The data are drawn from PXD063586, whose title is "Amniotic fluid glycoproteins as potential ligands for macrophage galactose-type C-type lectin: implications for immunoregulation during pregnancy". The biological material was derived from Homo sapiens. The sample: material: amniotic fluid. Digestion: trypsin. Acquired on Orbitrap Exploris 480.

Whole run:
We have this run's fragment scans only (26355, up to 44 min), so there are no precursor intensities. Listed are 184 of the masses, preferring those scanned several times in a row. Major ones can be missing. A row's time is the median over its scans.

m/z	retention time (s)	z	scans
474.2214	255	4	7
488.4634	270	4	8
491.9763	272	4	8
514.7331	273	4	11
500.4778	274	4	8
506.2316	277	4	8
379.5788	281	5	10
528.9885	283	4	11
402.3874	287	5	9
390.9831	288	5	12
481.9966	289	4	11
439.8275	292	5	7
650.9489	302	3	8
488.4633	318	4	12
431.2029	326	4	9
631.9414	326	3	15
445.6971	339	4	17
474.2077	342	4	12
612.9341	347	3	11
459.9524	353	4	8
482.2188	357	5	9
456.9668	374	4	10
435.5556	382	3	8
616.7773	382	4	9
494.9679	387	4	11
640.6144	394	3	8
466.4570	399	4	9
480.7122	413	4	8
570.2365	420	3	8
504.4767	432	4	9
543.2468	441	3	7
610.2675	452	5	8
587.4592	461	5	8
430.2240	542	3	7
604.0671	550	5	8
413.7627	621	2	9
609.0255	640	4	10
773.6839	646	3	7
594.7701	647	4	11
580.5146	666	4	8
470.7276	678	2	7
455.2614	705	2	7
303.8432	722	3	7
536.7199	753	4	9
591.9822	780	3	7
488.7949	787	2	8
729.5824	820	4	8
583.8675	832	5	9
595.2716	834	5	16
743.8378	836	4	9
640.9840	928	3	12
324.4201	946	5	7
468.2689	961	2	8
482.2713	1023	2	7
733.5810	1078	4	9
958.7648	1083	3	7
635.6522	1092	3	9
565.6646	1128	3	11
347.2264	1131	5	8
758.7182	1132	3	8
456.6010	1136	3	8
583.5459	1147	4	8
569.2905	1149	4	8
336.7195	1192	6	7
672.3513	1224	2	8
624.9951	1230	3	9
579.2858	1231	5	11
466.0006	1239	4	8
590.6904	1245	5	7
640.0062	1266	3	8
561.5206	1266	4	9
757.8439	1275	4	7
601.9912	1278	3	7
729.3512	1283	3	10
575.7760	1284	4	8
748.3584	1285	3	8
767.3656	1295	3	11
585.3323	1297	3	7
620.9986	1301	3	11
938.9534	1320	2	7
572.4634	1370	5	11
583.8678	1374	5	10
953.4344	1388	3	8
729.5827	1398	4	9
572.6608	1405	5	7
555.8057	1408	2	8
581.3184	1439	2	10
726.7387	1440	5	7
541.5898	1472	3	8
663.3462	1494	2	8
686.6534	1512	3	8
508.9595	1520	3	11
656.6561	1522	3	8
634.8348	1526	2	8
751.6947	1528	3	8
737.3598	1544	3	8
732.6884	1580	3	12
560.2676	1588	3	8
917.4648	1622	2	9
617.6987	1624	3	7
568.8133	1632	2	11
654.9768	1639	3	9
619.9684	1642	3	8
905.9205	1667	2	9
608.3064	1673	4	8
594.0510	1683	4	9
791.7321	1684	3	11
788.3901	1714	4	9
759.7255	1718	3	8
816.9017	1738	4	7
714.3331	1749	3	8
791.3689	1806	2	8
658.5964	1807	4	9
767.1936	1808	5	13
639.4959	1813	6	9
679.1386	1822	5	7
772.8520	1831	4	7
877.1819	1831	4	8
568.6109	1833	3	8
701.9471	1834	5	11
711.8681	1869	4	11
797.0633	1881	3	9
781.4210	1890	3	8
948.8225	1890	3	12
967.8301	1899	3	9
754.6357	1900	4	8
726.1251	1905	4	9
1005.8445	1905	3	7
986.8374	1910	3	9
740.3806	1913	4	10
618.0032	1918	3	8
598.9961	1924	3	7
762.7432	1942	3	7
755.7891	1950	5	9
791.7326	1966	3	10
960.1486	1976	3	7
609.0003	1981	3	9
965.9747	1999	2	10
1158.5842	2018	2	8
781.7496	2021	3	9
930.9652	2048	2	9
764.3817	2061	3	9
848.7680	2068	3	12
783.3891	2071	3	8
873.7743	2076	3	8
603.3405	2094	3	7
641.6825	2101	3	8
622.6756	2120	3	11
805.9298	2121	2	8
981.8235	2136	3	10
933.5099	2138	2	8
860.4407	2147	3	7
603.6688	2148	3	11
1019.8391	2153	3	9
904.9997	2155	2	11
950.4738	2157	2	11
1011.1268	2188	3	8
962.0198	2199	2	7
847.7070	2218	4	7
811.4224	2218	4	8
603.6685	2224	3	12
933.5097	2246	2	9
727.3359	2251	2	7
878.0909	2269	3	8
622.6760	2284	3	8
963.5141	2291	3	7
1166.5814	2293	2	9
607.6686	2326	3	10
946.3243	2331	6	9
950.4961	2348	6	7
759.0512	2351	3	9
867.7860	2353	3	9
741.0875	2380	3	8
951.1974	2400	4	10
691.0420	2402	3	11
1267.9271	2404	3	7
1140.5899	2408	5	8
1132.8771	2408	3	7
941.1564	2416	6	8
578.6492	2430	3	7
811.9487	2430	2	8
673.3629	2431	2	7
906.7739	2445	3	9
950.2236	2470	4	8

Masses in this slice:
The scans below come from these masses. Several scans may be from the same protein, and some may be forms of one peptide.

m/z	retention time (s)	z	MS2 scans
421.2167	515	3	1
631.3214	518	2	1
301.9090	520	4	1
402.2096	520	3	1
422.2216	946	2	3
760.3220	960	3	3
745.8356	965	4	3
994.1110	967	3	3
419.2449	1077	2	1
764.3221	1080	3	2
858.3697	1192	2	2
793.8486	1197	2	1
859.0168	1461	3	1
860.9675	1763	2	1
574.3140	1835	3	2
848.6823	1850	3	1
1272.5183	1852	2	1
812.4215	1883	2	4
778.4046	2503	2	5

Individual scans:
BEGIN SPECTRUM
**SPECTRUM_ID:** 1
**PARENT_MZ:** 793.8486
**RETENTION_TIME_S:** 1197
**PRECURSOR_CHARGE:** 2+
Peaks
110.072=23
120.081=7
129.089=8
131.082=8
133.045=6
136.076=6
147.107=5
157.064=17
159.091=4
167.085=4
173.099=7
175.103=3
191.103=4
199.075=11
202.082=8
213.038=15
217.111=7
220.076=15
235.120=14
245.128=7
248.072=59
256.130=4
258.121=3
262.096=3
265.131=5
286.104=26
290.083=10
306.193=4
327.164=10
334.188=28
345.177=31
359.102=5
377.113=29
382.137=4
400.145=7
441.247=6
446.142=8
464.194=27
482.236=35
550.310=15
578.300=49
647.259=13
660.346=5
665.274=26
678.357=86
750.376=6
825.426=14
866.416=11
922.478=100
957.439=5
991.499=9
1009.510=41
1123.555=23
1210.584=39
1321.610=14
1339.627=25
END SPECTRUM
Rank 1: SC[Carbamidomethyl]ESNSPFPVHPGTA - near certain, 99%
From: Vitamin D-binding protein (GC, P02774)
What each peak is: y2+ 191.103 | y4+ 345.177 | y5+ 482.236 | y7+ 678.357 | y8+ 825.426 | y9+ 922.478 | y10+ 1009.510 | y11+ 1123.555 | y12+ 1210.584 | y13+ 1339.627 | b2+ 248.072 | b3+ 377.113 | y4-H2O+ 327.164 | y7-H2O+ 660.346 | y10-H2O+ 991.499 | y13-H2O+ 1321.610 | b3-H2O+ 359.102 | a2+ 220.076 | internal-SN 202.082 | internal-HP 235.120 | internal-PF 245.128 | internal-PGT 256.130 | internal-C[Carbamidomethyl]E 290.083 | internal-PVH 334.188 | internal-PFPV 441.247 | imm. H 110.072 | imm. F 120.081 | imm. C(cam) 133.045

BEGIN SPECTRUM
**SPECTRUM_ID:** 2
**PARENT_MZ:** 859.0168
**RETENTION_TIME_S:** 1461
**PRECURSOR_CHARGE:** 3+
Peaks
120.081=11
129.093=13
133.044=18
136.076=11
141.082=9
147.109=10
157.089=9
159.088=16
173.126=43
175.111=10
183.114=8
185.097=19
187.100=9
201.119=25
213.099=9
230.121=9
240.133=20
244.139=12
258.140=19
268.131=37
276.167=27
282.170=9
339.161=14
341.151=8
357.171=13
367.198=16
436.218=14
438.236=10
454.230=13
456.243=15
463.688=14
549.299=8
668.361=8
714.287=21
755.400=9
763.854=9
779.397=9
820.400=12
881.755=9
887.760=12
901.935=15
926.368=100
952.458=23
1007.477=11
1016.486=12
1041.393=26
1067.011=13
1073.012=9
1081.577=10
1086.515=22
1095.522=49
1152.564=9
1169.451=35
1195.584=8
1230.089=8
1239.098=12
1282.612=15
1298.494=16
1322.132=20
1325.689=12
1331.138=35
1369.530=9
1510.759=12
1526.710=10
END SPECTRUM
Rank 1: E[Carbamidomethyl]VVSLTEAC[Carbamidomethyl]C[Carbamidomethyl]AEGADPDC[Carbamidomethyl]YDTR - long shot, 30% / [Carbamidomethyl]-EVVSLTEAC[Carbamidomethyl]C[Carbamidomethyl]AEGADPDC[Carbamidomethyl]YDTR - long shot, 5%
Positional isomers that this scan does not fully resolve.
From: Vitamin D-binding protein (GC, P02774), if the peptide is right
What each peak is under the best match: y2+ 276.167 | y5+ 714.287 | y7+ 926.368 | y7++ 463.688 | y8+ 1041.393 | y10+ 1169.451 | y11+ 1298.494 | y12+ 1369.530 | b2-H2O+ 268.131 | b3-H2O+ 367.198 | b4-H2O+ 454.230 | b6-H2O+ 668.361 | imm. C(cam) 133.044 | imm. Y 136.076

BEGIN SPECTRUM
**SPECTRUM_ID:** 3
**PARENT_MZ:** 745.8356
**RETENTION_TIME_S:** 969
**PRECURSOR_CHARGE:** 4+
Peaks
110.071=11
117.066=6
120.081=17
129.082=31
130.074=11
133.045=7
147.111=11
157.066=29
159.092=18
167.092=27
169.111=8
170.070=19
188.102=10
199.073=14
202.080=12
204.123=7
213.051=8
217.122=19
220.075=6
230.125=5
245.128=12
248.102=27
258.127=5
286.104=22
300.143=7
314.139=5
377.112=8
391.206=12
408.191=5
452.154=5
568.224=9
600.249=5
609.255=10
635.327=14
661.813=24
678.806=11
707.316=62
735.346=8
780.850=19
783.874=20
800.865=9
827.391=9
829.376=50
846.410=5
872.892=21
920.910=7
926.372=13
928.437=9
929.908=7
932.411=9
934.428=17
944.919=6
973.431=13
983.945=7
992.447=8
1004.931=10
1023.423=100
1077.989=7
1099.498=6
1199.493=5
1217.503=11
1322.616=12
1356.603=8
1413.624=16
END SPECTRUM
Rank 1: TSALSAKSC[Carbamidomethyl]ESNSPFPVH[Carbamidomethyl]PGTAEC[Carbamidomethyl]C[Carbamidomethyl]TK - toss-up, 40%
From: Vitamin D-binding protein (GC, P02774), if the peptide is right
What each peak is: y1+ 147.111 | y3+ 408.191 | y4+ 568.224 | y8+ 926.372 | y9+ 1023.423 | y10+ 1217.503 | y10++ 609.255 | y12+ 1413.624 | y12++ 707.316 | y13++ 780.850 | y14++ 829.376 | y15++ 872.892 | y16++ 929.908 | y17++ 973.431 | y10-H2O+ 1199.493 | y10-H2O++ 600.249 | y16-H2O++ 920.910 | internal-SN 202.080 | internal-PF 245.128 | internal-SC[Carbamidomethyl]E 377.112 | internal-PVH[Carbamidomethyl] 391.206 | internal-PFPVH[Carbamidomethyl] 635.327 | imm. H 110.071 | imm. F 120.081

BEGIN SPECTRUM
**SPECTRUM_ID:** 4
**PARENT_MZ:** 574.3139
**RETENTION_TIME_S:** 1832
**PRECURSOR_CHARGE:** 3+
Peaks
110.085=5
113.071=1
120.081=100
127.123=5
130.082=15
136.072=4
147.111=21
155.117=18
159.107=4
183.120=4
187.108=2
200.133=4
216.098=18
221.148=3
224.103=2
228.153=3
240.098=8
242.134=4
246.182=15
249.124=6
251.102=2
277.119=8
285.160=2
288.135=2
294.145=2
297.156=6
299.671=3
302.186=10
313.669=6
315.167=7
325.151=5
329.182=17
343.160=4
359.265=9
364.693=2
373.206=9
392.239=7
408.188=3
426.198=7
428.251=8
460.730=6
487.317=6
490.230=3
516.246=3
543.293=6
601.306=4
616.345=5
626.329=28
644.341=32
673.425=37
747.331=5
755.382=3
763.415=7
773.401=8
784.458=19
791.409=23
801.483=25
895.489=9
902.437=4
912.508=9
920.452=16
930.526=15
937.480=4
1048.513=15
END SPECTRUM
Rank 1: [Delta:H(2)C(2)]-KFPSGTFEQVSQLVK - very likely, 90%
From: Vitamin D-binding protein (GC, P02774)
What each peak is: y1+ 147.111 | y2+ 246.182 | y3+ 359.265 | y6+ 673.425 | y7+ 801.483 | y8+ 930.526 | b1+ 155.117 | b2+ 302.186 | b5+ 543.293 | b6+ 644.341 | b7+ 791.409 | b8+ 920.452 | b8++ 460.730 | b9+ 1048.513 | y7-NH3+ 784.458 | y7-H2O++ 392.239 | y8-H2O+ 912.508 | b2-NH3+ 285.160 | b6-H2O+ 626.329 | b6-H2O++ 313.669 | b7-H2O+ 773.401 | b8-H2O+ 902.437 | b9-NH3++ 516.246 | a1+ 127.123 | a6+ 616.345 | a7+ 763.415 | internal-VS 187.108 | internal-SQ 216.098 | internal-TF 249.124 | internal-FE 277.119 | internal-QVS-H2O 297.156 | internal-QVS 315.167 | internal-SQL 329.182 | internal-PSGT 343.160 | internal-VSQL 428.251 | internal-PSGTF 490.230 | imm. F 120.081

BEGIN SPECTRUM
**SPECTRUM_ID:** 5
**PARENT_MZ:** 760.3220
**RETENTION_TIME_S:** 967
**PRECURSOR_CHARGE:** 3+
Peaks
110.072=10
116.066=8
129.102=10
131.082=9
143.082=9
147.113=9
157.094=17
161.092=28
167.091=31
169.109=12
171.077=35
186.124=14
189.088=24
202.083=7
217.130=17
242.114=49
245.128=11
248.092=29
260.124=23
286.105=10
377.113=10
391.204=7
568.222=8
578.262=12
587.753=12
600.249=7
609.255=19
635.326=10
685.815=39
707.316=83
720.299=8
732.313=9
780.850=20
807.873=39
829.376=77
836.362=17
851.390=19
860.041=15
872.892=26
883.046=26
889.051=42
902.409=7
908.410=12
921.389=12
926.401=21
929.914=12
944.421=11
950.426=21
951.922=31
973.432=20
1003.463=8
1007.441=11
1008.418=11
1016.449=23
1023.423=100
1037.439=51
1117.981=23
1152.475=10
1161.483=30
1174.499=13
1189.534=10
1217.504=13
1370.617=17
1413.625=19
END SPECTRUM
Against scan 1, this peptide measures about 692.26 Da heavier. Shared peaks include that scan's b3+. Shifted by that mass: that scan's y4+ to 1037.439 (y9+ here), y5+ to 1174.499 (y10+ here), y7+ to 1370.617 (y12+ here).
Rank 1: SC[Carbamidomethyl]ESNSPFPVHPGTAE[Methyl]C[Carbamidomethyl]C[Carbamidomethyl]TK - likely, 80%
From: Vitamin D-binding protein (GC, P02774), if the peptide is right
What each peak is: y1+ 147.113 | y4+ 568.222 | y9+ 1037.439 | y10+ 1174.499 | y10++ 587.753 | y12+ 1370.617 | y12++ 685.815 | y14++ 807.873 | y15++ 851.390 | y16++ 908.410 | y17++ 951.922 | y18++ 1016.449 | b3+ 377.113 | y1-H2O+ 129.102 | y18-H2O++ 1007.441 | imm. H 110.072

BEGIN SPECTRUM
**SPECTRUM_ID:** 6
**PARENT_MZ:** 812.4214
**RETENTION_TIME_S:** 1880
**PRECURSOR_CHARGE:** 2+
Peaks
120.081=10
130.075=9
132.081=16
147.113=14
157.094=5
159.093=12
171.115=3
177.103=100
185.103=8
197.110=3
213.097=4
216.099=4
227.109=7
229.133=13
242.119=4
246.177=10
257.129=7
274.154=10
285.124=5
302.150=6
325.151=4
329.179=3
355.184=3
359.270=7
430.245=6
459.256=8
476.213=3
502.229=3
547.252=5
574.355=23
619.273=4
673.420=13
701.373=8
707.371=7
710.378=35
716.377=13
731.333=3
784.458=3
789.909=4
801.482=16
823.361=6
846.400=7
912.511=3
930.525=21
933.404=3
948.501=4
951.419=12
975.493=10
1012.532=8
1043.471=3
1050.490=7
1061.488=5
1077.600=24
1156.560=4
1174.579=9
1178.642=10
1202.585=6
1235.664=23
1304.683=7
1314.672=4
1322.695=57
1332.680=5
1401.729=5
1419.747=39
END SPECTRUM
Against scan 4, the neutral mass is about 97.09 Da lighter. The peaks in common include scan 4's y1+, y6+, y7+ and y8+. Shifted by that mass: that scan's b6+ to 547.252 (b5+ here), b8+ to 823.361 (b7+ here), b9+ to 951.419 (b8+ here).
Rank 1: [Carbamidomethyl]-FPSGTFEQVSQLVK - likely, 65%
From: Vitamin D-binding protein (GC, P02774), if the peptide is right
What each peak is: y1+ 147.113 | y5+ 574.355 | y6+ 673.420 | y7+ 801.482 | y8+ 930.525 | y9+ 1077.600 | y10+ 1178.642 | y11+ 1235.664 | y12+ 1322.695 | y13+ 1419.747 | y13++ 710.378 | b2+ 302.150 | b5+ 547.252 | b7+ 823.361 | b8+ 951.419 | b9+ 1050.490 | y7-NH3+ 784.458 | y8-H2O+ 912.511 | y12-H2O+ 1304.683 | y13-H2O+ 1401.729 | y13-H2O++ 701.373 | b8-H2O+ 933.404 | a1+ 177.103 | a2+ 274.154 | internal-SQ 216.099 | internal-PSGTFE 619.273 | imm. F 120.081

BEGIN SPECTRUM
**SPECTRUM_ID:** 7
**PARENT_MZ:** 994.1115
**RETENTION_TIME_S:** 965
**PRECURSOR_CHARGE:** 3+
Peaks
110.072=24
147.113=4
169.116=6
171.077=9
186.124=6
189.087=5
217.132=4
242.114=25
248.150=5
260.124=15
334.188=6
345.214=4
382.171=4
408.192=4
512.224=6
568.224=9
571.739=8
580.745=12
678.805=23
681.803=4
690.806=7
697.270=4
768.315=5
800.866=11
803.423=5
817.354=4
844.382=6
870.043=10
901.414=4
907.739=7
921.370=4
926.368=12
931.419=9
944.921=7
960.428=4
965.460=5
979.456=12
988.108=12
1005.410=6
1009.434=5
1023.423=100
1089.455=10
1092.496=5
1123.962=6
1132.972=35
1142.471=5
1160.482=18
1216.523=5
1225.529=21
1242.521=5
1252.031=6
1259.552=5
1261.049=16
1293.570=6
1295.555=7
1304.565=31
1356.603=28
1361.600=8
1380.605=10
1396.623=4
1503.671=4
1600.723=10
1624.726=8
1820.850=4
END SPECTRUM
Rank 1: TSALSAK[Carbamidomethyl]SC[Carbamidomethyl]ESNSPFPVHPGTAEC[Carbamidomethyl]C[Carbamidomethyl]TK - very likely, 90%
From: Vitamin D-binding protein (GC, P02774)
What each peak is: y1+ 147.113 | y3+ 408.192 | y4+ 568.224 | y5+ 697.270 | y8+ 926.368 | y9+ 1023.423 | y10+ 1160.482 | y10++ 580.745 | y11+ 1259.552 | y12+ 1356.603 | y12++ 678.805 | y13+ 1503.671 | y14+ 1600.723 | y14++ 800.866 | y15++ 844.382 | y17++ 944.921 | y18++ 1009.434 | y19++ 1089.455 | y20++ 1132.972 | y21++ 1225.529 | y22++ 1261.049 | y23++ 1304.565 | y24+++ 907.739 | y25++ 1396.623 | y25+++ 931.419 | y26+++ 960.428 | b2+ 189.087 | b3+ 260.124 | b8+ 803.423 | b10+ 1092.496 | b12+ 1293.570 | b13+ 1380.605 | b13++ 690.806 | b15+ 1624.726 | b17+ 1820.850 | b18++ 979.456 | y9-H2O+ 1005.410 | y10-H2O+ 1142.471 | y10-H2O++ 571.739 | y11-NH3+ 1242.521 | y20-H2O++ 1123.962 | y21-H2O++ 1216.523 | y23-H2O++ 1295.555 | b2-H2O+ 171.077 | b3-H2O+ 242.114 | b13-H2O++ 681.803 | precursor-H2O+++ 988.108 | internal-PVH 334.188 | imm. H 110.072

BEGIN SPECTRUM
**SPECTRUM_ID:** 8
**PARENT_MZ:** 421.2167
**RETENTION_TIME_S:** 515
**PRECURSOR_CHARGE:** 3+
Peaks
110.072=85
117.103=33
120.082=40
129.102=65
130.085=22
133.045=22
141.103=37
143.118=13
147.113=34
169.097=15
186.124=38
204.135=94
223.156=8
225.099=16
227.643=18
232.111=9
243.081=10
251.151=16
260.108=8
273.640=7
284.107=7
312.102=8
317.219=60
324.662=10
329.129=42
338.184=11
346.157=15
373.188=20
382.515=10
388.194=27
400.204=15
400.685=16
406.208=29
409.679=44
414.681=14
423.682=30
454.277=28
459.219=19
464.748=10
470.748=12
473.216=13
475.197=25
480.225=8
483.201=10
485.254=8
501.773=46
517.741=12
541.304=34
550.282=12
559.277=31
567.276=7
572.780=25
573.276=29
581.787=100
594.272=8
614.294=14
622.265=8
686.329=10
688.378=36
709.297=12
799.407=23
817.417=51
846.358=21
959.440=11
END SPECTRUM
Rank 1: VC[Carbamidomethyl]K[Carbamidomethyl]EFSHLGK - likely, 75%
From: Vitamin D-binding protein (GC, P02774), if the peptide is right
What each peak is: y1+ 147.113 | y2+ 204.135 | y3+ 317.219 | y4+ 454.277 | y4++ 227.643 | y6+ 688.378 | y7+ 817.417 | y8++ 501.773 | y9++ 581.787 | y9+++ 388.194 | b2+ 260.108 | b7++ 473.216 | y1-H2O+ 129.102 | y1-NH3+ 130.085 | y2-H2O+ 186.124 | y7-H2O+ 799.407 | y9-H2O++ 572.780 | y9-NH3++ 573.276 | a2+ 232.111 | internal-HL-CO 223.156 | internal-SH 225.099 | internal-HL 251.151 | internal-SHL 338.184 | internal-C[Carbamidomethyl]K[Carbamidomethyl] 346.157 | internal-C[Carbamidomethyl]K[Carbamidomethyl]E 475.197 | internal-FSHL 485.254 | internal-C[Carbamidomethyl]K[Carbamidomethyl]EF 622.265 | imm. H 110.072 | imm. F 120.082 | imm. C(cam) 133.045

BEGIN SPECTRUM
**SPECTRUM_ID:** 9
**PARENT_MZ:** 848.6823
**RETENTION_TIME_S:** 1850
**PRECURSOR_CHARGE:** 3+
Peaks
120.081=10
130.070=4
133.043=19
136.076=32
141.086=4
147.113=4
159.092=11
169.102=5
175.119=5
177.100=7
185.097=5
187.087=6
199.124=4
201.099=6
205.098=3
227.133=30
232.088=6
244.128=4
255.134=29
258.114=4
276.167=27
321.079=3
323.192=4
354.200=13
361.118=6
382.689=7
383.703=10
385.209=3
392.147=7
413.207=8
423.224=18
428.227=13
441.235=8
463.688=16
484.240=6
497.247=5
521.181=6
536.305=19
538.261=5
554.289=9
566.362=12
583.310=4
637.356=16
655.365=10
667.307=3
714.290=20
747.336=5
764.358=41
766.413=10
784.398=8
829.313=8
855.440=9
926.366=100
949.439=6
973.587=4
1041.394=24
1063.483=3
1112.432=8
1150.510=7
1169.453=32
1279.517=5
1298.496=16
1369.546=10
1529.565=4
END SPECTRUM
Rank 1: [Delta:H(2)C(2)]-EVVSLTEAC[Carbamidomethyl]C[Carbamidomethyl]AEGADPDC[Carbamidomethyl]YDTR - very likely, 90%
From: Vitamin D-binding protein (GC, P02774)
What each peak is: y1+ 175.119 | y2+ 276.167 | y5+ 714.290 | y6+ 829.313 | y7+ 926.366 | y7++ 463.688 | y8+ 1041.394 | y9+ 1112.432 | y10+ 1169.453 | y11+ 1298.496 | y12+ 1369.546 | y13+ 1529.565 | b2+ 255.134 | b3+ 354.200 | b4+ 441.235 | b6+ 655.365 | b8+ 855.440 | b4-H2O+ 423.224 | b5-H2O+ 536.305 | b6-H2O+ 637.356 | internal-EAC[Carbamidomethyl] 361.118 | imm. C(cam) 133.043 | imm. Y 136.076

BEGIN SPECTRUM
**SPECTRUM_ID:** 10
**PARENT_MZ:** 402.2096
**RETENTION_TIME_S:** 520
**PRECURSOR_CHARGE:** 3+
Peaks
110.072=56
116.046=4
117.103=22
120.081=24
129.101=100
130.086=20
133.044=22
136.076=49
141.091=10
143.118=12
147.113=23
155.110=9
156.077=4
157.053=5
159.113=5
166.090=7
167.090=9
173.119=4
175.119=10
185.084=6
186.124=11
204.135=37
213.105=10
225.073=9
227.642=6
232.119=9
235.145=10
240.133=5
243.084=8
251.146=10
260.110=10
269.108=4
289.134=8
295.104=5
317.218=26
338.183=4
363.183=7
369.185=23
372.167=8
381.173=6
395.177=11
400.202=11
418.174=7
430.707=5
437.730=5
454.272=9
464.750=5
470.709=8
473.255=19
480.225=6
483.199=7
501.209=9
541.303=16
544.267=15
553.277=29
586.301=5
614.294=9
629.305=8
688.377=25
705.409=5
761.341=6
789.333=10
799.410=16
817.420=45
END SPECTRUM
Rank 1: VC[Carbamidomethyl]KEFSHLGK - near certain, 99%
From: Vitamin D-binding protein (GC, P02774)
What each peak is: y1+ 147.113 | y2+ 204.135 | y3+ 317.218 | y3++ 159.113 | y4+ 454.272 | y4++ 227.642 | y5+ 541.303 | y6+ 688.377 | y7+ 817.420 | y8++ 473.255 | y9++ 553.277 | y9+++ 369.185 | b2+ 260.110 | y1-H2O+ 129.101 | y1-NH3+ 130.086 | y2-H2O+ 186.124 | y7-H2O+ 799.410 | y8-NH3++ 464.750 | y9-H2O++ 544.267 | internal-C[Carbamidomethyl]K 289.134 | internal-SHL 338.183 | internal-FSH 372.167 | internal-C[Carbamidomethyl]KE 418.174 | internal-EFSH 501.209 | imm. H 110.072 | imm. F 120.081 | imm. C(cam) 133.044

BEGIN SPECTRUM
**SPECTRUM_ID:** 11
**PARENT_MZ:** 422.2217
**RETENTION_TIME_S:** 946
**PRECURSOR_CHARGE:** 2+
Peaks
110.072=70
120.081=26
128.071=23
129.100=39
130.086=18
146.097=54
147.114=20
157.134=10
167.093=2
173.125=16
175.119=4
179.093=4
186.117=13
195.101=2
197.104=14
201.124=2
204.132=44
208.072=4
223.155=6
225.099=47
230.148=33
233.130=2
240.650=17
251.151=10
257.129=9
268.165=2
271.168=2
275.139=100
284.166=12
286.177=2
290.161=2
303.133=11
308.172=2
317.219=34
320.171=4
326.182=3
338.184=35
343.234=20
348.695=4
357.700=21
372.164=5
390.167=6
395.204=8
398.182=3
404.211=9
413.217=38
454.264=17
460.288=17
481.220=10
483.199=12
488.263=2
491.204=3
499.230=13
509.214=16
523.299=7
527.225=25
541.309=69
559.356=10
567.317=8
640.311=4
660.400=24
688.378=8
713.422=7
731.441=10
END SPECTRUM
Against scan 10, the neutral mass is about 361.18 Da lighter. The peaks in common include that scan's y1+, y2+, y3+, y5+ and y6+.
Rank 1: [Delta:H(2)C(2)]-EFSHLGK - very likely, 85%
From: Vitamin D-binding protein (GC, P02774)
What each peak is: y1+ 147.114 | y2+ 204.132 | y3+ 317.219 | y5+ 541.309 | y6+ 688.378 | b2+ 303.133 | b3+ 390.167 | b4+ 527.225 | b5+ 640.311 | y1-NH3+ 130.086 | y5-H2O+ 523.299 | b4-H2O+ 509.214 | a1+ 128.071 | a2+ 275.139 | a4+ 499.230 | precursor-H2O++ 413.217 | internal-SH-CO 197.104 | internal-HL-CO 223.155 | internal-SH 225.099 | internal-HL 251.151 | internal-HLG 308.172 | internal-SHL-H2O 320.171 | internal-SHL 338.184 | internal-FSH 372.164 | internal-SHLG 395.204 | imm. H 110.072 | imm. F 120.081

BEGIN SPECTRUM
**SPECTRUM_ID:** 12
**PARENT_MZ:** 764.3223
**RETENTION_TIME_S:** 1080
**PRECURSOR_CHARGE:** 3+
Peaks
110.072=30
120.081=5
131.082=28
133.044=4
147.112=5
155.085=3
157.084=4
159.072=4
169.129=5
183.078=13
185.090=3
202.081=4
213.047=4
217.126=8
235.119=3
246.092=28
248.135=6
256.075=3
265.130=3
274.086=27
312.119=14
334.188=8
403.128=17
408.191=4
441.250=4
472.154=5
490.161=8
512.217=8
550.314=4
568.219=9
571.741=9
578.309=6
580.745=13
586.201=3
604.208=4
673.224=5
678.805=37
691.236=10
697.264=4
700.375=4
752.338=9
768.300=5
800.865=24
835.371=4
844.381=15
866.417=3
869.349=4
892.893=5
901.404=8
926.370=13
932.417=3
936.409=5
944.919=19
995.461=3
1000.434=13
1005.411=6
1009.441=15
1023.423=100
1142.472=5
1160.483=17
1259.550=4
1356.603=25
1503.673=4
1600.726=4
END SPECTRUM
Relative to scan 7, the neutral mass is about 689.37 Da lighter. Recurring here: scan 7's y12+, y12++, y13+, y14+, y14++, y15++, y17++ and y18++. Moved by the same mass: that scan's b10+ to 403.128 (b3+ here), b12+ to 604.208 (b5+ here), b13+ to 691.236 (b6+ here).
Rank 1: [Delta:H(2)C(2)]-SC[Carbamidomethyl]ESNSPFPVHPGTAEC[Carbamidomethyl]C[Carbamidomethyl]TK - very likely, 90%
From: Vitamin D-binding protein (GC, P02774)
What each peak is: y1+ 147.112 | y3+ 408.191 | y4+ 568.219 | y5+ 697.264 | y6+ 768.300 | y7+ 869.349 | y8+ 926.370 | y9+ 1023.423 | y9++ 512.217 | y10+ 1160.483 | y10++ 580.745 | y11+ 1259.550 | y12+ 1356.603 | y12++ 678.805 | y13+ 1503.673 | y13++ 752.338 | y14+ 1600.726 | y14++ 800.865 | y15++ 844.381 | y16++ 901.404 | y17++ 944.919 | y18++ 1009.441 | b2+ 274.086 | b3+ 403.128 | b4+ 490.161 | b5+ 604.208 | b6+ 691.236 | y9-H2O+ 1005.411 | y10-H2O+ 1142.472 | y10-H2O++ 571.741 | y15-H2O++ 835.371 | y16-NH3++ 892.893 | y17-NH3++ 936.409 | y18-H2O++ 1000.434 | b2-H2O+ 256.075 | b4-H2O+ 472.154 | b6-H2O+ 673.224 | a2+ 246.092 | internal-SN 202.081 | internal-HP 235.119 | internal-PVH 334.188 | internal-PFPV 441.250 | internal-PFPVH 578.309 | imm. H 110.072 | imm. F 120.081 | imm. C(cam) 133.044

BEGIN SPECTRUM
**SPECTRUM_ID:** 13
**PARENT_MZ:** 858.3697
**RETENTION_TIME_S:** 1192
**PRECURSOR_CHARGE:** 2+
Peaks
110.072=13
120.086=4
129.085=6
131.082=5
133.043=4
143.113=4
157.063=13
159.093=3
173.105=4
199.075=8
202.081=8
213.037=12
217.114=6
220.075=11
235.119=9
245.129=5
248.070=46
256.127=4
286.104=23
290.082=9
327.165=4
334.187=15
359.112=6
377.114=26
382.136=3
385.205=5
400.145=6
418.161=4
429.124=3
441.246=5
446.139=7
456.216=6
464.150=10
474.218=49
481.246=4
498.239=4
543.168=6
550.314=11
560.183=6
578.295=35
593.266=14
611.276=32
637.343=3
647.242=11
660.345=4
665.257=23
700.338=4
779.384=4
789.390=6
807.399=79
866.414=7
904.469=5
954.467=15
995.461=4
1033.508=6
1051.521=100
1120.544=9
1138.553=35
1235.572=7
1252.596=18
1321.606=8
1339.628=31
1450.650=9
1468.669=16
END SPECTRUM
Relative to scan 1, the neutral mass is about 129.04 Da heavier. Shared peaks include that scan's b2+ and b3+. Shifted by that mass: that scan's y4+ to 474.218 (y5+ here), y5+ to 611.276 (y6+ here), y7+ to 807.399 (y8+ here), y8+ to 954.467 (y9+ here), y9+ to 1051.521 (y10+ here).
Rank 1: SC[Carbamidomethyl]ESNSPFPVHPGTAE - near certain, 99%
From: Vitamin D-binding protein (GC, P02774)
What each peak is: y5+ 474.218 | y6+ 611.276 | y8+ 807.399 | y9+ 954.467 | y10+ 1051.521 | y11+ 1138.553 | y12+ 1252.596 | y13+ 1339.628 | y14+ 1468.669 | b2+ 248.070 | b3+ 377.114 | y6-H2O+ 593.266 | y8-H2O+ 789.390 | y10-H2O+ 1033.508 | y11-H2O+ 1120.544 | y12-NH3+ 1235.572 | y13-H2O+ 1321.606 | y14-H2O+ 1450.650 | b4-H2O+ 446.139 | a2+ 220.075 | internal-SN 202.081 | internal-HP 235.119 | internal-PF 245.129 | internal-PGT 256.127 | internal-C[Carbamidomethyl]E 290.082 | internal-PGTA 327.165 | internal-PVH 334.187 | internal-PFPV 441.246 | imm. H 110.072 | imm. C(cam) 133.043

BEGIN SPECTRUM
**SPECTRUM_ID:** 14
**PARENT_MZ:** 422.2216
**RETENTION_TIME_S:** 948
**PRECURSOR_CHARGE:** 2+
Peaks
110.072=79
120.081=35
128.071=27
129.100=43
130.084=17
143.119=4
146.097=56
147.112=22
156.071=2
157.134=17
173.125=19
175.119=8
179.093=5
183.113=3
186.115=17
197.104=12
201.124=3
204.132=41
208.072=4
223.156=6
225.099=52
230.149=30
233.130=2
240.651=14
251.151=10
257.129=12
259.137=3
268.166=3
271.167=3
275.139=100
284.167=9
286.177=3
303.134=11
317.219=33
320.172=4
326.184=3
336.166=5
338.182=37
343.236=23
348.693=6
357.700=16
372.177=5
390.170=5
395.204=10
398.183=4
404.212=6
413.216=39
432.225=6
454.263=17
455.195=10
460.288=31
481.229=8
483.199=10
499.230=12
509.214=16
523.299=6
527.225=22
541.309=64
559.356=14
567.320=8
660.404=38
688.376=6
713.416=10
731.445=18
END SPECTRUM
Same precursor as scan 11 and at about the same time. Shared peaks include scan 11's b2+, b3+, b4+, y1+, y2+, y3+, y5+ and y6+.
Rank 1: [Delta:H(2)C(2)]-EFSHLGK - very likely, 85%
From: Vitamin D-binding protein (GC, P02774)
What each peak is: y1+ 147.112 | y2+ 204.132 | y3+ 317.219 | y5+ 541.309 | y6+ 688.376 | b2+ 303.134 | b3+ 390.170 | b4+ 527.225 | y5-H2O+ 523.299 | b4-H2O+ 509.214 | a1+ 128.071 | a2+ 275.139 | a4+ 499.230 | precursor-H2O++ 413.216 | internal-SH-CO 197.104 | internal-HL-CO 223.156 | internal-SH 225.099 | internal-HL 251.151 | internal-SHL-H2O 320.172 | internal-SHL 338.182 | internal-SHLG 395.204 | imm. H 110.072 | imm. F 120.081

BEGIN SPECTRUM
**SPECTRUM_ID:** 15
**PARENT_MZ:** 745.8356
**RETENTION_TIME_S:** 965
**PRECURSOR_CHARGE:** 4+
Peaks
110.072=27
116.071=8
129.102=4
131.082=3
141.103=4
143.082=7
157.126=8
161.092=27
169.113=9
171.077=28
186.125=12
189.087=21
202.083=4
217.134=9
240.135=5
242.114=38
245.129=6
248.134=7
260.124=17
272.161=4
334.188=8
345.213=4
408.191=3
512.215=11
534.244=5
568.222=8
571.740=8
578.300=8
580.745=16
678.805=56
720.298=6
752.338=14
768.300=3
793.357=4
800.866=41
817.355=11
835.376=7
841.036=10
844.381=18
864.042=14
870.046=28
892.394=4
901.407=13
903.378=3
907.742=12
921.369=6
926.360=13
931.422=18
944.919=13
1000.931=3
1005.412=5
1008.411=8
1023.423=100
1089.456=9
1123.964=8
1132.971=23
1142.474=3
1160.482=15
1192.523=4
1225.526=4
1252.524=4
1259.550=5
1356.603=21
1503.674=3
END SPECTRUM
Same neutral mass as scan 7, at another charge and at about the same time. Shared peaks include that scan's y14++, y15++, y17++, y19++, y20++, y21++, y24+++ and y25+++.
Rank 1: TSALSAK[Carbamidomethyl]SC[Carbamidomethyl]ESNSPFPVHPGTAEC[Carbamidomethyl]C[Carbamidomethyl]TK - very likely, 85%
From: Vitamin D-binding protein (GC, P02774)
What each peak is: y3+ 408.191 | y4+ 568.222 | y6+ 768.300 | y9+ 1023.423 | y9++ 512.215 | y10+ 1160.482 | y10++ 580.745 | y11+ 1259.550 | y12+ 1356.603 | y12++ 678.805 | y13+ 1503.674 | y13++ 752.338 | y14++ 800.866 | y14+++ 534.244 | y15++ 844.381 | y16++ 901.407 | y17++ 944.919 | y19++ 1089.456 | y20++ 1132.971 | y21++ 1225.526 | y21+++ 817.355 | y22+++ 841.036 | y23+++ 870.046 | y24+++ 907.742 | y25+++ 931.422 | b2+ 189.087 | b3+ 260.124 | y1-H2O+ 129.102 | y2-NH3++ 116.071 | y9-H2O+ 1005.412 | y10-H2O+ 1142.474 | y10-H2O++ 571.740 | y15-H2O++ 835.376 | y16-H2O++ 892.394 | y18-NH3++ 1000.931 | y20-H2O++ 1123.964 | y22-NH3++ 1252.524 | b2-H2O+ 171.077 | b3-H2O+ 242.114 | a2+ 161.092 | internal-SN 202.083 | internal-PF-CO 217.134 | internal-PF 245.129 | internal-SAL 272.161 | internal-PVH 334.188 | imm. H 110.072

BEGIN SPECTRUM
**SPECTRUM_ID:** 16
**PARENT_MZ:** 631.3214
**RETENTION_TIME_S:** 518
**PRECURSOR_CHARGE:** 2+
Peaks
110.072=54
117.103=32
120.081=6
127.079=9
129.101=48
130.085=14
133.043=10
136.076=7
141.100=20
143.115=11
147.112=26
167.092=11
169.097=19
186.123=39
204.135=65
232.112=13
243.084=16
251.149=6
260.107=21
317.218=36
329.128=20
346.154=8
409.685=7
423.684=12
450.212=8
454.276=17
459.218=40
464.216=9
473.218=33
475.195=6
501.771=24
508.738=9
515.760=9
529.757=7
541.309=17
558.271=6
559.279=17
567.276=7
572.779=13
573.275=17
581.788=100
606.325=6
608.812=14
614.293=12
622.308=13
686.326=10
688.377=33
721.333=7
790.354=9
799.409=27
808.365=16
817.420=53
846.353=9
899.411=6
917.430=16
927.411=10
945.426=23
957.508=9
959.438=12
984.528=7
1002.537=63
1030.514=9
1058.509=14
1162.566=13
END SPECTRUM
Compared with scan 10, this peptide measures about 57.02 Da heavier. Shared peaks include that scan's b2+, y1+, y2+, y3+, y4+, y5+, y6+ and y7+. Shifted by that mass, divided by the ion's charge: scan 10's y8++ to 501.771, y9++ to 581.788.
Rank 1: VC[Carbamidomethyl]K[Carbamidomethyl]EFSHLGK - likely, 75%
From: Vitamin D-binding protein (GC, P02774), if the peptide is right
What each peak is: y1+ 147.112 | y2+ 204.135 | y3+ 317.218 | y4+ 454.276 | y5+ 541.309 | y6+ 688.377 | y7+ 817.420 | y8+ 1002.537 | y8++ 501.771 | y9+ 1162.566 | y9++ 581.788 | b2+ 260.107 | b5+ 721.333 | b6+ 808.365 | b7+ 945.426 | b7++ 473.218 | b8+ 1058.509 | b8++ 529.757 | b9++ 558.271 | y1-H2O+ 129.101 | y1-NH3+ 130.085 | y2-H2O+ 186.123 | y7-H2O+ 799.409 | y8-H2O+ 984.528 | y9-H2O++ 572.779 | y9-NH3++ 573.275 | b6-H2O+ 790.354 | b7-H2O+ 927.411 | b7-H2O++ 464.216 | a2+ 232.112 | a7+ 917.430 | a8+ 1030.514 | internal-HL 251.149 | internal-C[Carbamidomethyl]K[Carbamidomethyl] 346.154 | internal-C[Carbamidomethyl]K[Carbamidomethyl]E 475.195 | imm. H 110.072 | imm. F 120.081 | imm. C(cam) 133.043

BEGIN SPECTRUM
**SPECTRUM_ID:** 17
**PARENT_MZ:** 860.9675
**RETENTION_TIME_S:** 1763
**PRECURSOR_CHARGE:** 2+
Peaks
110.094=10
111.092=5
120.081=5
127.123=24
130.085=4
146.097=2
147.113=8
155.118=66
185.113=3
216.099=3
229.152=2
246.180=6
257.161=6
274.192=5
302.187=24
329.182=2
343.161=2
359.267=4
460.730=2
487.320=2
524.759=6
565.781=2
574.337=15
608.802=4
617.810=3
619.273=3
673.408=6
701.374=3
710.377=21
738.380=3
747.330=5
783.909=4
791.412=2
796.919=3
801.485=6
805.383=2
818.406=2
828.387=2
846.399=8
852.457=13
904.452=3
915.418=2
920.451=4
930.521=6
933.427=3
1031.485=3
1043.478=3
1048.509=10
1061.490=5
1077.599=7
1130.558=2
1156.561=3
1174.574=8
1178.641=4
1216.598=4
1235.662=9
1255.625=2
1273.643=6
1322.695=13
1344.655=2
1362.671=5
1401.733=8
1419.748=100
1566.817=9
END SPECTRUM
Same neutral mass as scan 4, at another charge. Shared peaks include scan 4's b8+, b8++, b9+, y1+, y2+, y3+, y7+ and y8+.
Rank 1: [Delta:H(2)C(2)]-KFPSGTFEQVSQLVK - very likely, 90%
From: Vitamin D-binding protein (GC, P02774)
What each peak is: y1+ 147.113 | y2+ 246.180 | y3+ 359.267 | y4+ 487.320 | y7+ 801.485 | y8+ 930.521 | y9+ 1077.599 | y10+ 1178.641 | y11+ 1235.662 | y12+ 1322.695 | y13+ 1419.748 | y13++ 710.377 | y14+ 1566.817 | y14++ 783.909 | b1+ 155.118 | b2+ 302.187 | b7+ 791.412 | b8+ 920.451 | b8++ 460.730 | b9+ 1048.509 | b9++ 524.759 | b11++ 617.810 | b12+ 1362.671 | b13++ 738.380 | y1-NH3+ 130.085 | y2-NH3+ 229.152 | y13-H2O+ 1401.733 | y13-H2O++ 701.374 | b9-NH3+ 1031.485 | b10-NH3+ 1130.558 | b10-NH3++ 565.781 | b11-H2O+ 1216.598 | b11-H2O++ 608.802 | b12-H2O+ 1344.655 | a1+ 127.123 | a2+ 274.192 | precursor-NH3++ 852.457 | internal-SQ 216.099 | internal-SQL 329.182 | internal-PSGT 343.161 | internal-PSGTFE 619.273 | imm. F 120.081

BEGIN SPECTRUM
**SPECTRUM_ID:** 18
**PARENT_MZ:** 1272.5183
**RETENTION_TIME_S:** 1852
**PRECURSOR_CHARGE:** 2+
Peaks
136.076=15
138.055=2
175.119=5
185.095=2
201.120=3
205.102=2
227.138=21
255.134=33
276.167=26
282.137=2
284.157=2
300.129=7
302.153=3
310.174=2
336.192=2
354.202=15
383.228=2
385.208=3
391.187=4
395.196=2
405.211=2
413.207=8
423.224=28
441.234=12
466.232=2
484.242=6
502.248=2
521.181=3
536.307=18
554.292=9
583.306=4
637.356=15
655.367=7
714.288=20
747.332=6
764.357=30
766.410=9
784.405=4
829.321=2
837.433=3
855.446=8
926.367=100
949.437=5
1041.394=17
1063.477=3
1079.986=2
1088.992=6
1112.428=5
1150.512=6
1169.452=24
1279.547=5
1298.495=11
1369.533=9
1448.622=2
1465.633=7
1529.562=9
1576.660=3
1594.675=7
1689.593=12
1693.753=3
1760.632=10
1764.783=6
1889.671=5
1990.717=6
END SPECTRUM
Same neutral mass as scan 9, in a different charge state and at about the same time. The peaks in common include scan 9's y6+, y7+, y8+, y9+, y10+, y11+, y12+ and y13+.
Rank 1: [Delta:H(2)C(2)]-EVVSLTEAC[Carbamidomethyl]C[Carbamidomethyl]AEGADPDC[Carbamidomethyl]YDTR - very likely, 85%
From: Vitamin D-binding protein (GC, P02774)
What each peak is: y1+ 175.119 | y2+ 276.167 | y5+ 714.288 | y6+ 829.321 | y7+ 926.367 | y8+ 1041.394 | y9+ 1112.428 | y10+ 1169.452 | y11+ 1298.495 | y12+ 1369.533 | y13+ 1529.562 | y14+ 1689.593 | y15+ 1760.632 | y16+ 1889.671 | y17+ 1990.717 | b2+ 255.134 | b3+ 354.202 | b4+ 441.234 | b6+ 655.367 | b7+ 784.405 | b8+ 855.446 | b3-H2O+ 336.192 | b4-H2O+ 423.224 | b5-H2O+ 536.307 | b6-H2O+ 637.356 | b8-H2O+ 837.433 | a2+ 227.138 | imm. Y 136.076

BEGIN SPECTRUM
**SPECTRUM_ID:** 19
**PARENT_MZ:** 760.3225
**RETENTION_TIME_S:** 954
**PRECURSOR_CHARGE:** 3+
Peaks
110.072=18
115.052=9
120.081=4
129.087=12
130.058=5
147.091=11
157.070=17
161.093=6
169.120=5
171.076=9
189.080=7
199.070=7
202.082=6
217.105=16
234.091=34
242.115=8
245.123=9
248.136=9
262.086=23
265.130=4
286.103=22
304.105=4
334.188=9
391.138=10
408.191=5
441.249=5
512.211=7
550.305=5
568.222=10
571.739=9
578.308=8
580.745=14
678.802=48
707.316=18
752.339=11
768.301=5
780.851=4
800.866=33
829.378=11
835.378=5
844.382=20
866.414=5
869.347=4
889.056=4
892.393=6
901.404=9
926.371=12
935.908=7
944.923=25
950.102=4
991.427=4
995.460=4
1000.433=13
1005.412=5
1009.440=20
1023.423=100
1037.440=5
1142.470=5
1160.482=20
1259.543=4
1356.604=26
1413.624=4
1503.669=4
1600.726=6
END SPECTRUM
Against scan 12, the neutral mass is about 12.00 Da lighter. Shared peaks include that scan's y13+, y13++, y14+, y14++, y15++, y16++, y17++ and y18++. Shifted by that mass: that scan's b2+ to 262.086.
Rank 1: SC[Propionamide]ESNSPFPVHPGTAEC[Carbamidomethyl]C[Carbamidomethyl]TK - likely, 75%
From: Vitamin D-binding protein (GC, P02774), if the peptide is right
What each peak is: y3+ 408.191 | y4+ 568.222 | y6+ 768.301 | y7+ 869.347 | y8+ 926.371 | y9+ 1023.423 | y9++ 512.211 | y10+ 1160.482 | y10++ 580.745 | y11+ 1259.543 | y12+ 1356.604 | y12++ 678.802 | y13+ 1503.669 | y13++ 752.339 | y14+ 1600.726 | y14++ 800.866 | y15++ 844.382 | y16++ 901.404 | y17++ 944.923 | y18++ 1009.440 | b2+ 262.086 | y9-H2O+ 1005.412 | y10-H2O+ 1142.470 | y10-H2O++ 571.739 | y15-H2O++ 835.378 | y16-H2O++ 892.393 | y17-H2O++ 935.908 | y18-H2O++ 1000.433 | a2+ 234.091 | internal-SN 202.082 | internal-PVH 334.188 | internal-PFPV 441.249 | internal-PFPVH 578.308 | imm. H 110.072 | imm. F 120.081

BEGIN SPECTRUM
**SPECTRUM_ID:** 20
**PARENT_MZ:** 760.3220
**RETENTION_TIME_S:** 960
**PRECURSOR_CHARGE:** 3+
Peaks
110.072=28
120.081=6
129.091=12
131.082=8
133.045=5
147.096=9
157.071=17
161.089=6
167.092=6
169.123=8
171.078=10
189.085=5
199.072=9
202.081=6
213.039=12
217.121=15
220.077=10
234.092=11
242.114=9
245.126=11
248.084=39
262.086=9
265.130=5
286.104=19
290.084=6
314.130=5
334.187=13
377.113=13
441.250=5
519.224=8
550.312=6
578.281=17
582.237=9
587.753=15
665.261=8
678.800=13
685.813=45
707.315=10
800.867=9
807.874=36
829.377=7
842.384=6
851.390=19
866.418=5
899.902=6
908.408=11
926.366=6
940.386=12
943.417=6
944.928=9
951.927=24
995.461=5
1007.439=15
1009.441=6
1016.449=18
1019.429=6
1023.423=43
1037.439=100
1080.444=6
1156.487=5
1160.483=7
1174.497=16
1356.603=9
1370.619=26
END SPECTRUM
Relative to scan 13, this peptide measures about 563.22 Da heavier. The peaks in common include scan 13's b3+. Moved by the same mass: that scan's y5+ to 1037.439 (y9+ here), y6+ to 1174.497 (y10+ here), y8+ to 1370.619 (y12+ here).
Rank 1: SC[Carbamidomethyl]ESNSPFPVHPGTAEC[Carbamidomethyl]C[Propionamide]TK - likely, 75%
From: Vitamin D-binding protein (GC, P02774), if the peptide is right
What each peak is: y4+ 582.237 | y8+ 940.386 | y9+ 1037.439 | y9++ 519.224 | y10+ 1174.497 | y10++ 587.753 | y12+ 1370.619 | y12++ 685.813 | y14++ 807.874 | y15++ 851.390 | y16++ 908.408 | y17++ 951.927 | y18++ 1016.449 | b3+ 377.113 | y9-H2O+ 1019.429 | y10-H2O+ 1156.487 | y15-H2O++ 842.384 | y16-NH3++ 899.902 | y17-NH3++ 943.417 | y18-H2O++ 1007.439 | a2+ 220.077 | internal-SN 202.081 | internal-PF 245.126 | internal-PVH 334.187 | internal-PFPV 441.250 | imm. H 110.072 | imm. F 120.081 | imm. C(cam) 133.045

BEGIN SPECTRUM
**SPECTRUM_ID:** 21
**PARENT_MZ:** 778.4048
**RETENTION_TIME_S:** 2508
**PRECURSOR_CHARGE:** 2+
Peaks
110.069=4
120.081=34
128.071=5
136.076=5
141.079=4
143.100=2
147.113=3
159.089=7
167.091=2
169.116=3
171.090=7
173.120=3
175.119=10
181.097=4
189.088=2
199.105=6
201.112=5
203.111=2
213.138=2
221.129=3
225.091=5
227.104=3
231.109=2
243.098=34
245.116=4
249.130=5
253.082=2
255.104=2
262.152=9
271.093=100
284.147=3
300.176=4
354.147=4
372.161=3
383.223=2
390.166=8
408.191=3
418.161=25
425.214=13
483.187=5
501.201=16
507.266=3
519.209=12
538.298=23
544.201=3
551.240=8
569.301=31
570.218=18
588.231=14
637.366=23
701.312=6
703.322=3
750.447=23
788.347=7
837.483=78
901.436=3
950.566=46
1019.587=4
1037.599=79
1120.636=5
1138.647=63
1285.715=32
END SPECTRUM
Rank 1: [Delta:H(2)C(2)]-EDFTSLSLVLYSR - very likely, 85%
From: Vitamin D-binding protein (GC, P02774)
What each peak is: y1+ 175.119 | y2+ 262.152 | y3+ 425.214 | y4+ 538.298 | y5+ 637.366 | y6+ 750.447 | y7+ 837.483 | y8+ 950.566 | y9+ 1037.599 | y10+ 1138.647 | y11+ 1285.715 | b2+ 271.093 | b3+ 418.161 | b4+ 519.209 | y3-NH3+ 408.191 | y9-H2O+ 1019.587 | y10-H2O+ 1120.636 | b2-H2O+ 253.082 | b4-H2O+ 501.201 | b5-H2O+ 588.231 | b6-H2O+ 701.312 | b7-H2O+ 788.347 | b8-H2O+ 901.436 | a1+ 128.071 | a2+ 243.098 | a3+ 390.166 | internal-TS 189.088 | imm. F 120.081 | imm. Y 136.076

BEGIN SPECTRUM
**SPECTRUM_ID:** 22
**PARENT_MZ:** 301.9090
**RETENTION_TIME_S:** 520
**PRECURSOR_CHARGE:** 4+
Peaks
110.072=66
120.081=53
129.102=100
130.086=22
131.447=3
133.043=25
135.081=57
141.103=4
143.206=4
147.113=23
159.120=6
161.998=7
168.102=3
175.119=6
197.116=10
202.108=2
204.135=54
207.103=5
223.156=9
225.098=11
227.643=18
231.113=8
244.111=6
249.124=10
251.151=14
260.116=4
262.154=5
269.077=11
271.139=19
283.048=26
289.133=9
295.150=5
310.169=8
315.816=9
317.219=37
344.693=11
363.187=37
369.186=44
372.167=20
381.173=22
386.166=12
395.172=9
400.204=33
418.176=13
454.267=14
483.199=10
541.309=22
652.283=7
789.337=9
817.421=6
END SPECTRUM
Same neutral mass as scan 10, at another charge and at about the same time. Recurring here: that scan's y1+, y2+, y3+, y4++, y5+, y7+ and y9+++.
Rank 1: VC[Carbamidomethyl]KEFSHLGK - near certain, 99%
From: Vitamin D-binding protein (GC, P02774)
What each peak is: y1+ 147.113 | y2+ 204.135 | y3+ 317.219 | y4++ 227.643 | y5+ 541.309 | y6++ 344.693 | y7+ 817.421 | y9+++ 369.186 | y1-H2O+ 129.102 | y1-NH3+ 130.086 | y5-H2O++ 262.154 | internal-HL-CO 223.156 | internal-SH 225.098 | internal-HL 251.151 | internal-C[Carbamidomethyl]K 289.133 | internal-FSH 372.167 | internal-C[Carbamidomethyl]KE 418.176 | imm. H 110.072 | imm. F 120.081 | imm. C(cam) 133.043

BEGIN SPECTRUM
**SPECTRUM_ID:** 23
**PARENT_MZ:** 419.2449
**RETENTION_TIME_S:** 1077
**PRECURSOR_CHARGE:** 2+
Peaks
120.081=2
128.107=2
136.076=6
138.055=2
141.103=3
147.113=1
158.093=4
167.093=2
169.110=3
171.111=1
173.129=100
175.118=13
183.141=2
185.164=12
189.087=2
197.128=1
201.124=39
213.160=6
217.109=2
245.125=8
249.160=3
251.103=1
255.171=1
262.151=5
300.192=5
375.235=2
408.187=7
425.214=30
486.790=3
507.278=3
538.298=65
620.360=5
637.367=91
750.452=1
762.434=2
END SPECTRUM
Against scan 21, the neutral mass is about 718.32 Da lighter. Shared peaks include scan 21's y1+, y2+, y3+, y4+, y5+ and y6+.
Rank 1: SLVLYSR - near certain, 99%
From: Vitamin D-binding protein (GC, P02774)
What each peak is: y1+ 175.118 | y2+ 262.151 | y3+ 425.214 | y4+ 538.298 | y5+ 637.367 | y6+ 750.452 | b2+ 201.124 | b3+ 300.192 | y1-NH3+ 158.093 | y2-NH3+ 245.125 | y3-NH3+ 408.187 | a2+ 173.129 | internal-LV-CO 185.164 | internal-LV 213.160 | internal-YS 251.103 | imm. Y 136.076

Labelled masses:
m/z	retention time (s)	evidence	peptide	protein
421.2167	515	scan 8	VC[Carbamidomethyl]K[Carbamidomethyl]EFSHLGK (uncertain)	GC, if the peptide is right
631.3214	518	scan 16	VC[Carbamidomethyl]K[Carbamidomethyl]EFSHLGK (uncertain)	GC, if the peptide is right
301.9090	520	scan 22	VC[Carbamidomethyl]KEFSHLGK	GC
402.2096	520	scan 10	VC[Carbamidomethyl]KEFSHLGK	GC
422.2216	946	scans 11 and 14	[Delta:H(2)C(2)]-EFSHLGK	GC
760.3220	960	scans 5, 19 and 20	SC[Carbamidomethyl]ESNSPFPVHPGTAE[Methyl]C[Carbamidomethyl]C[Carbamidomethyl]TK (uncertain)	GC, if the peptide is right
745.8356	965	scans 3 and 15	TSALSAK[Carbamidomethyl]SC[Carbamidomethyl]ESNSPFPVHPGTAEC[Carbamidomethyl]C[Carbamidomethyl]TK	GC
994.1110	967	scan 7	TSALSAK[Carbamidomethyl]SC[Carbamidomethyl]ESNSPFPVHPGTAEC[Carbamidomethyl]C[Carbamidomethyl]TK	GC
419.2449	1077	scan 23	SLVLYSR	GC
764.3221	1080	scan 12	[Delta:H(2)C(2)]-SC[Carbamidomethyl]ESNSPFPVHPGTAEC[Carbamidomethyl]C[Carbamidomethyl]TK	GC
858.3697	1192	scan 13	SC[Carbamidomethyl]ESNSPFPVHPGTAE	GC
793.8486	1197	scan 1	SC[Carbamidomethyl]ESNSPFPVHPGTA	GC
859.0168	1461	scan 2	E[Carbamidomethyl]VVSLTEAC[Carbamidomethyl]C[Carbamidomethyl]AEGADPDC[Carbamidomethyl]YDTR (only a guess)	GC, if the peptide is right
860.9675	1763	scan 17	[Delta:H(2)C(2)]-KFPSGTFEQVSQLVK	GC
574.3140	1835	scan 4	[Delta:H(2)C(2)]-KFPSGTFEQVSQLVK	GC
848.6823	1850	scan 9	[Delta:H(2)C(2)]-EVVSLTEAC[Carbamidomethyl]C[Carbamidomethyl]AEGADPDC[Carbamidomethyl]YDTR	GC
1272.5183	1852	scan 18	[Delta:H(2)C(2)]-EVVSLTEAC[Carbamidomethyl]C[Carbamidomethyl]AEGADPDC[Carbamidomethyl]YDTR	GC
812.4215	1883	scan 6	[Carbamidomethyl]-FPSGTFEQVSQLVK (uncertain)	GC, if the peptide is right
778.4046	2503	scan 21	[Delta:H(2)C(2)]-EDFTSLSLVLYSR	GC

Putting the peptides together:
- Scans 1, 4, 7, 9, 10, 11, 12, 13, 14, 15, 17, 18, 21, 22 and 23: 10 peptides of Vitamin D-binding protein (GC, P02774). These scans cover residues 28-114 of its 474 residues. Scans 2, 3, 5, 6, 8, 16, 19 and 20 may belong here too.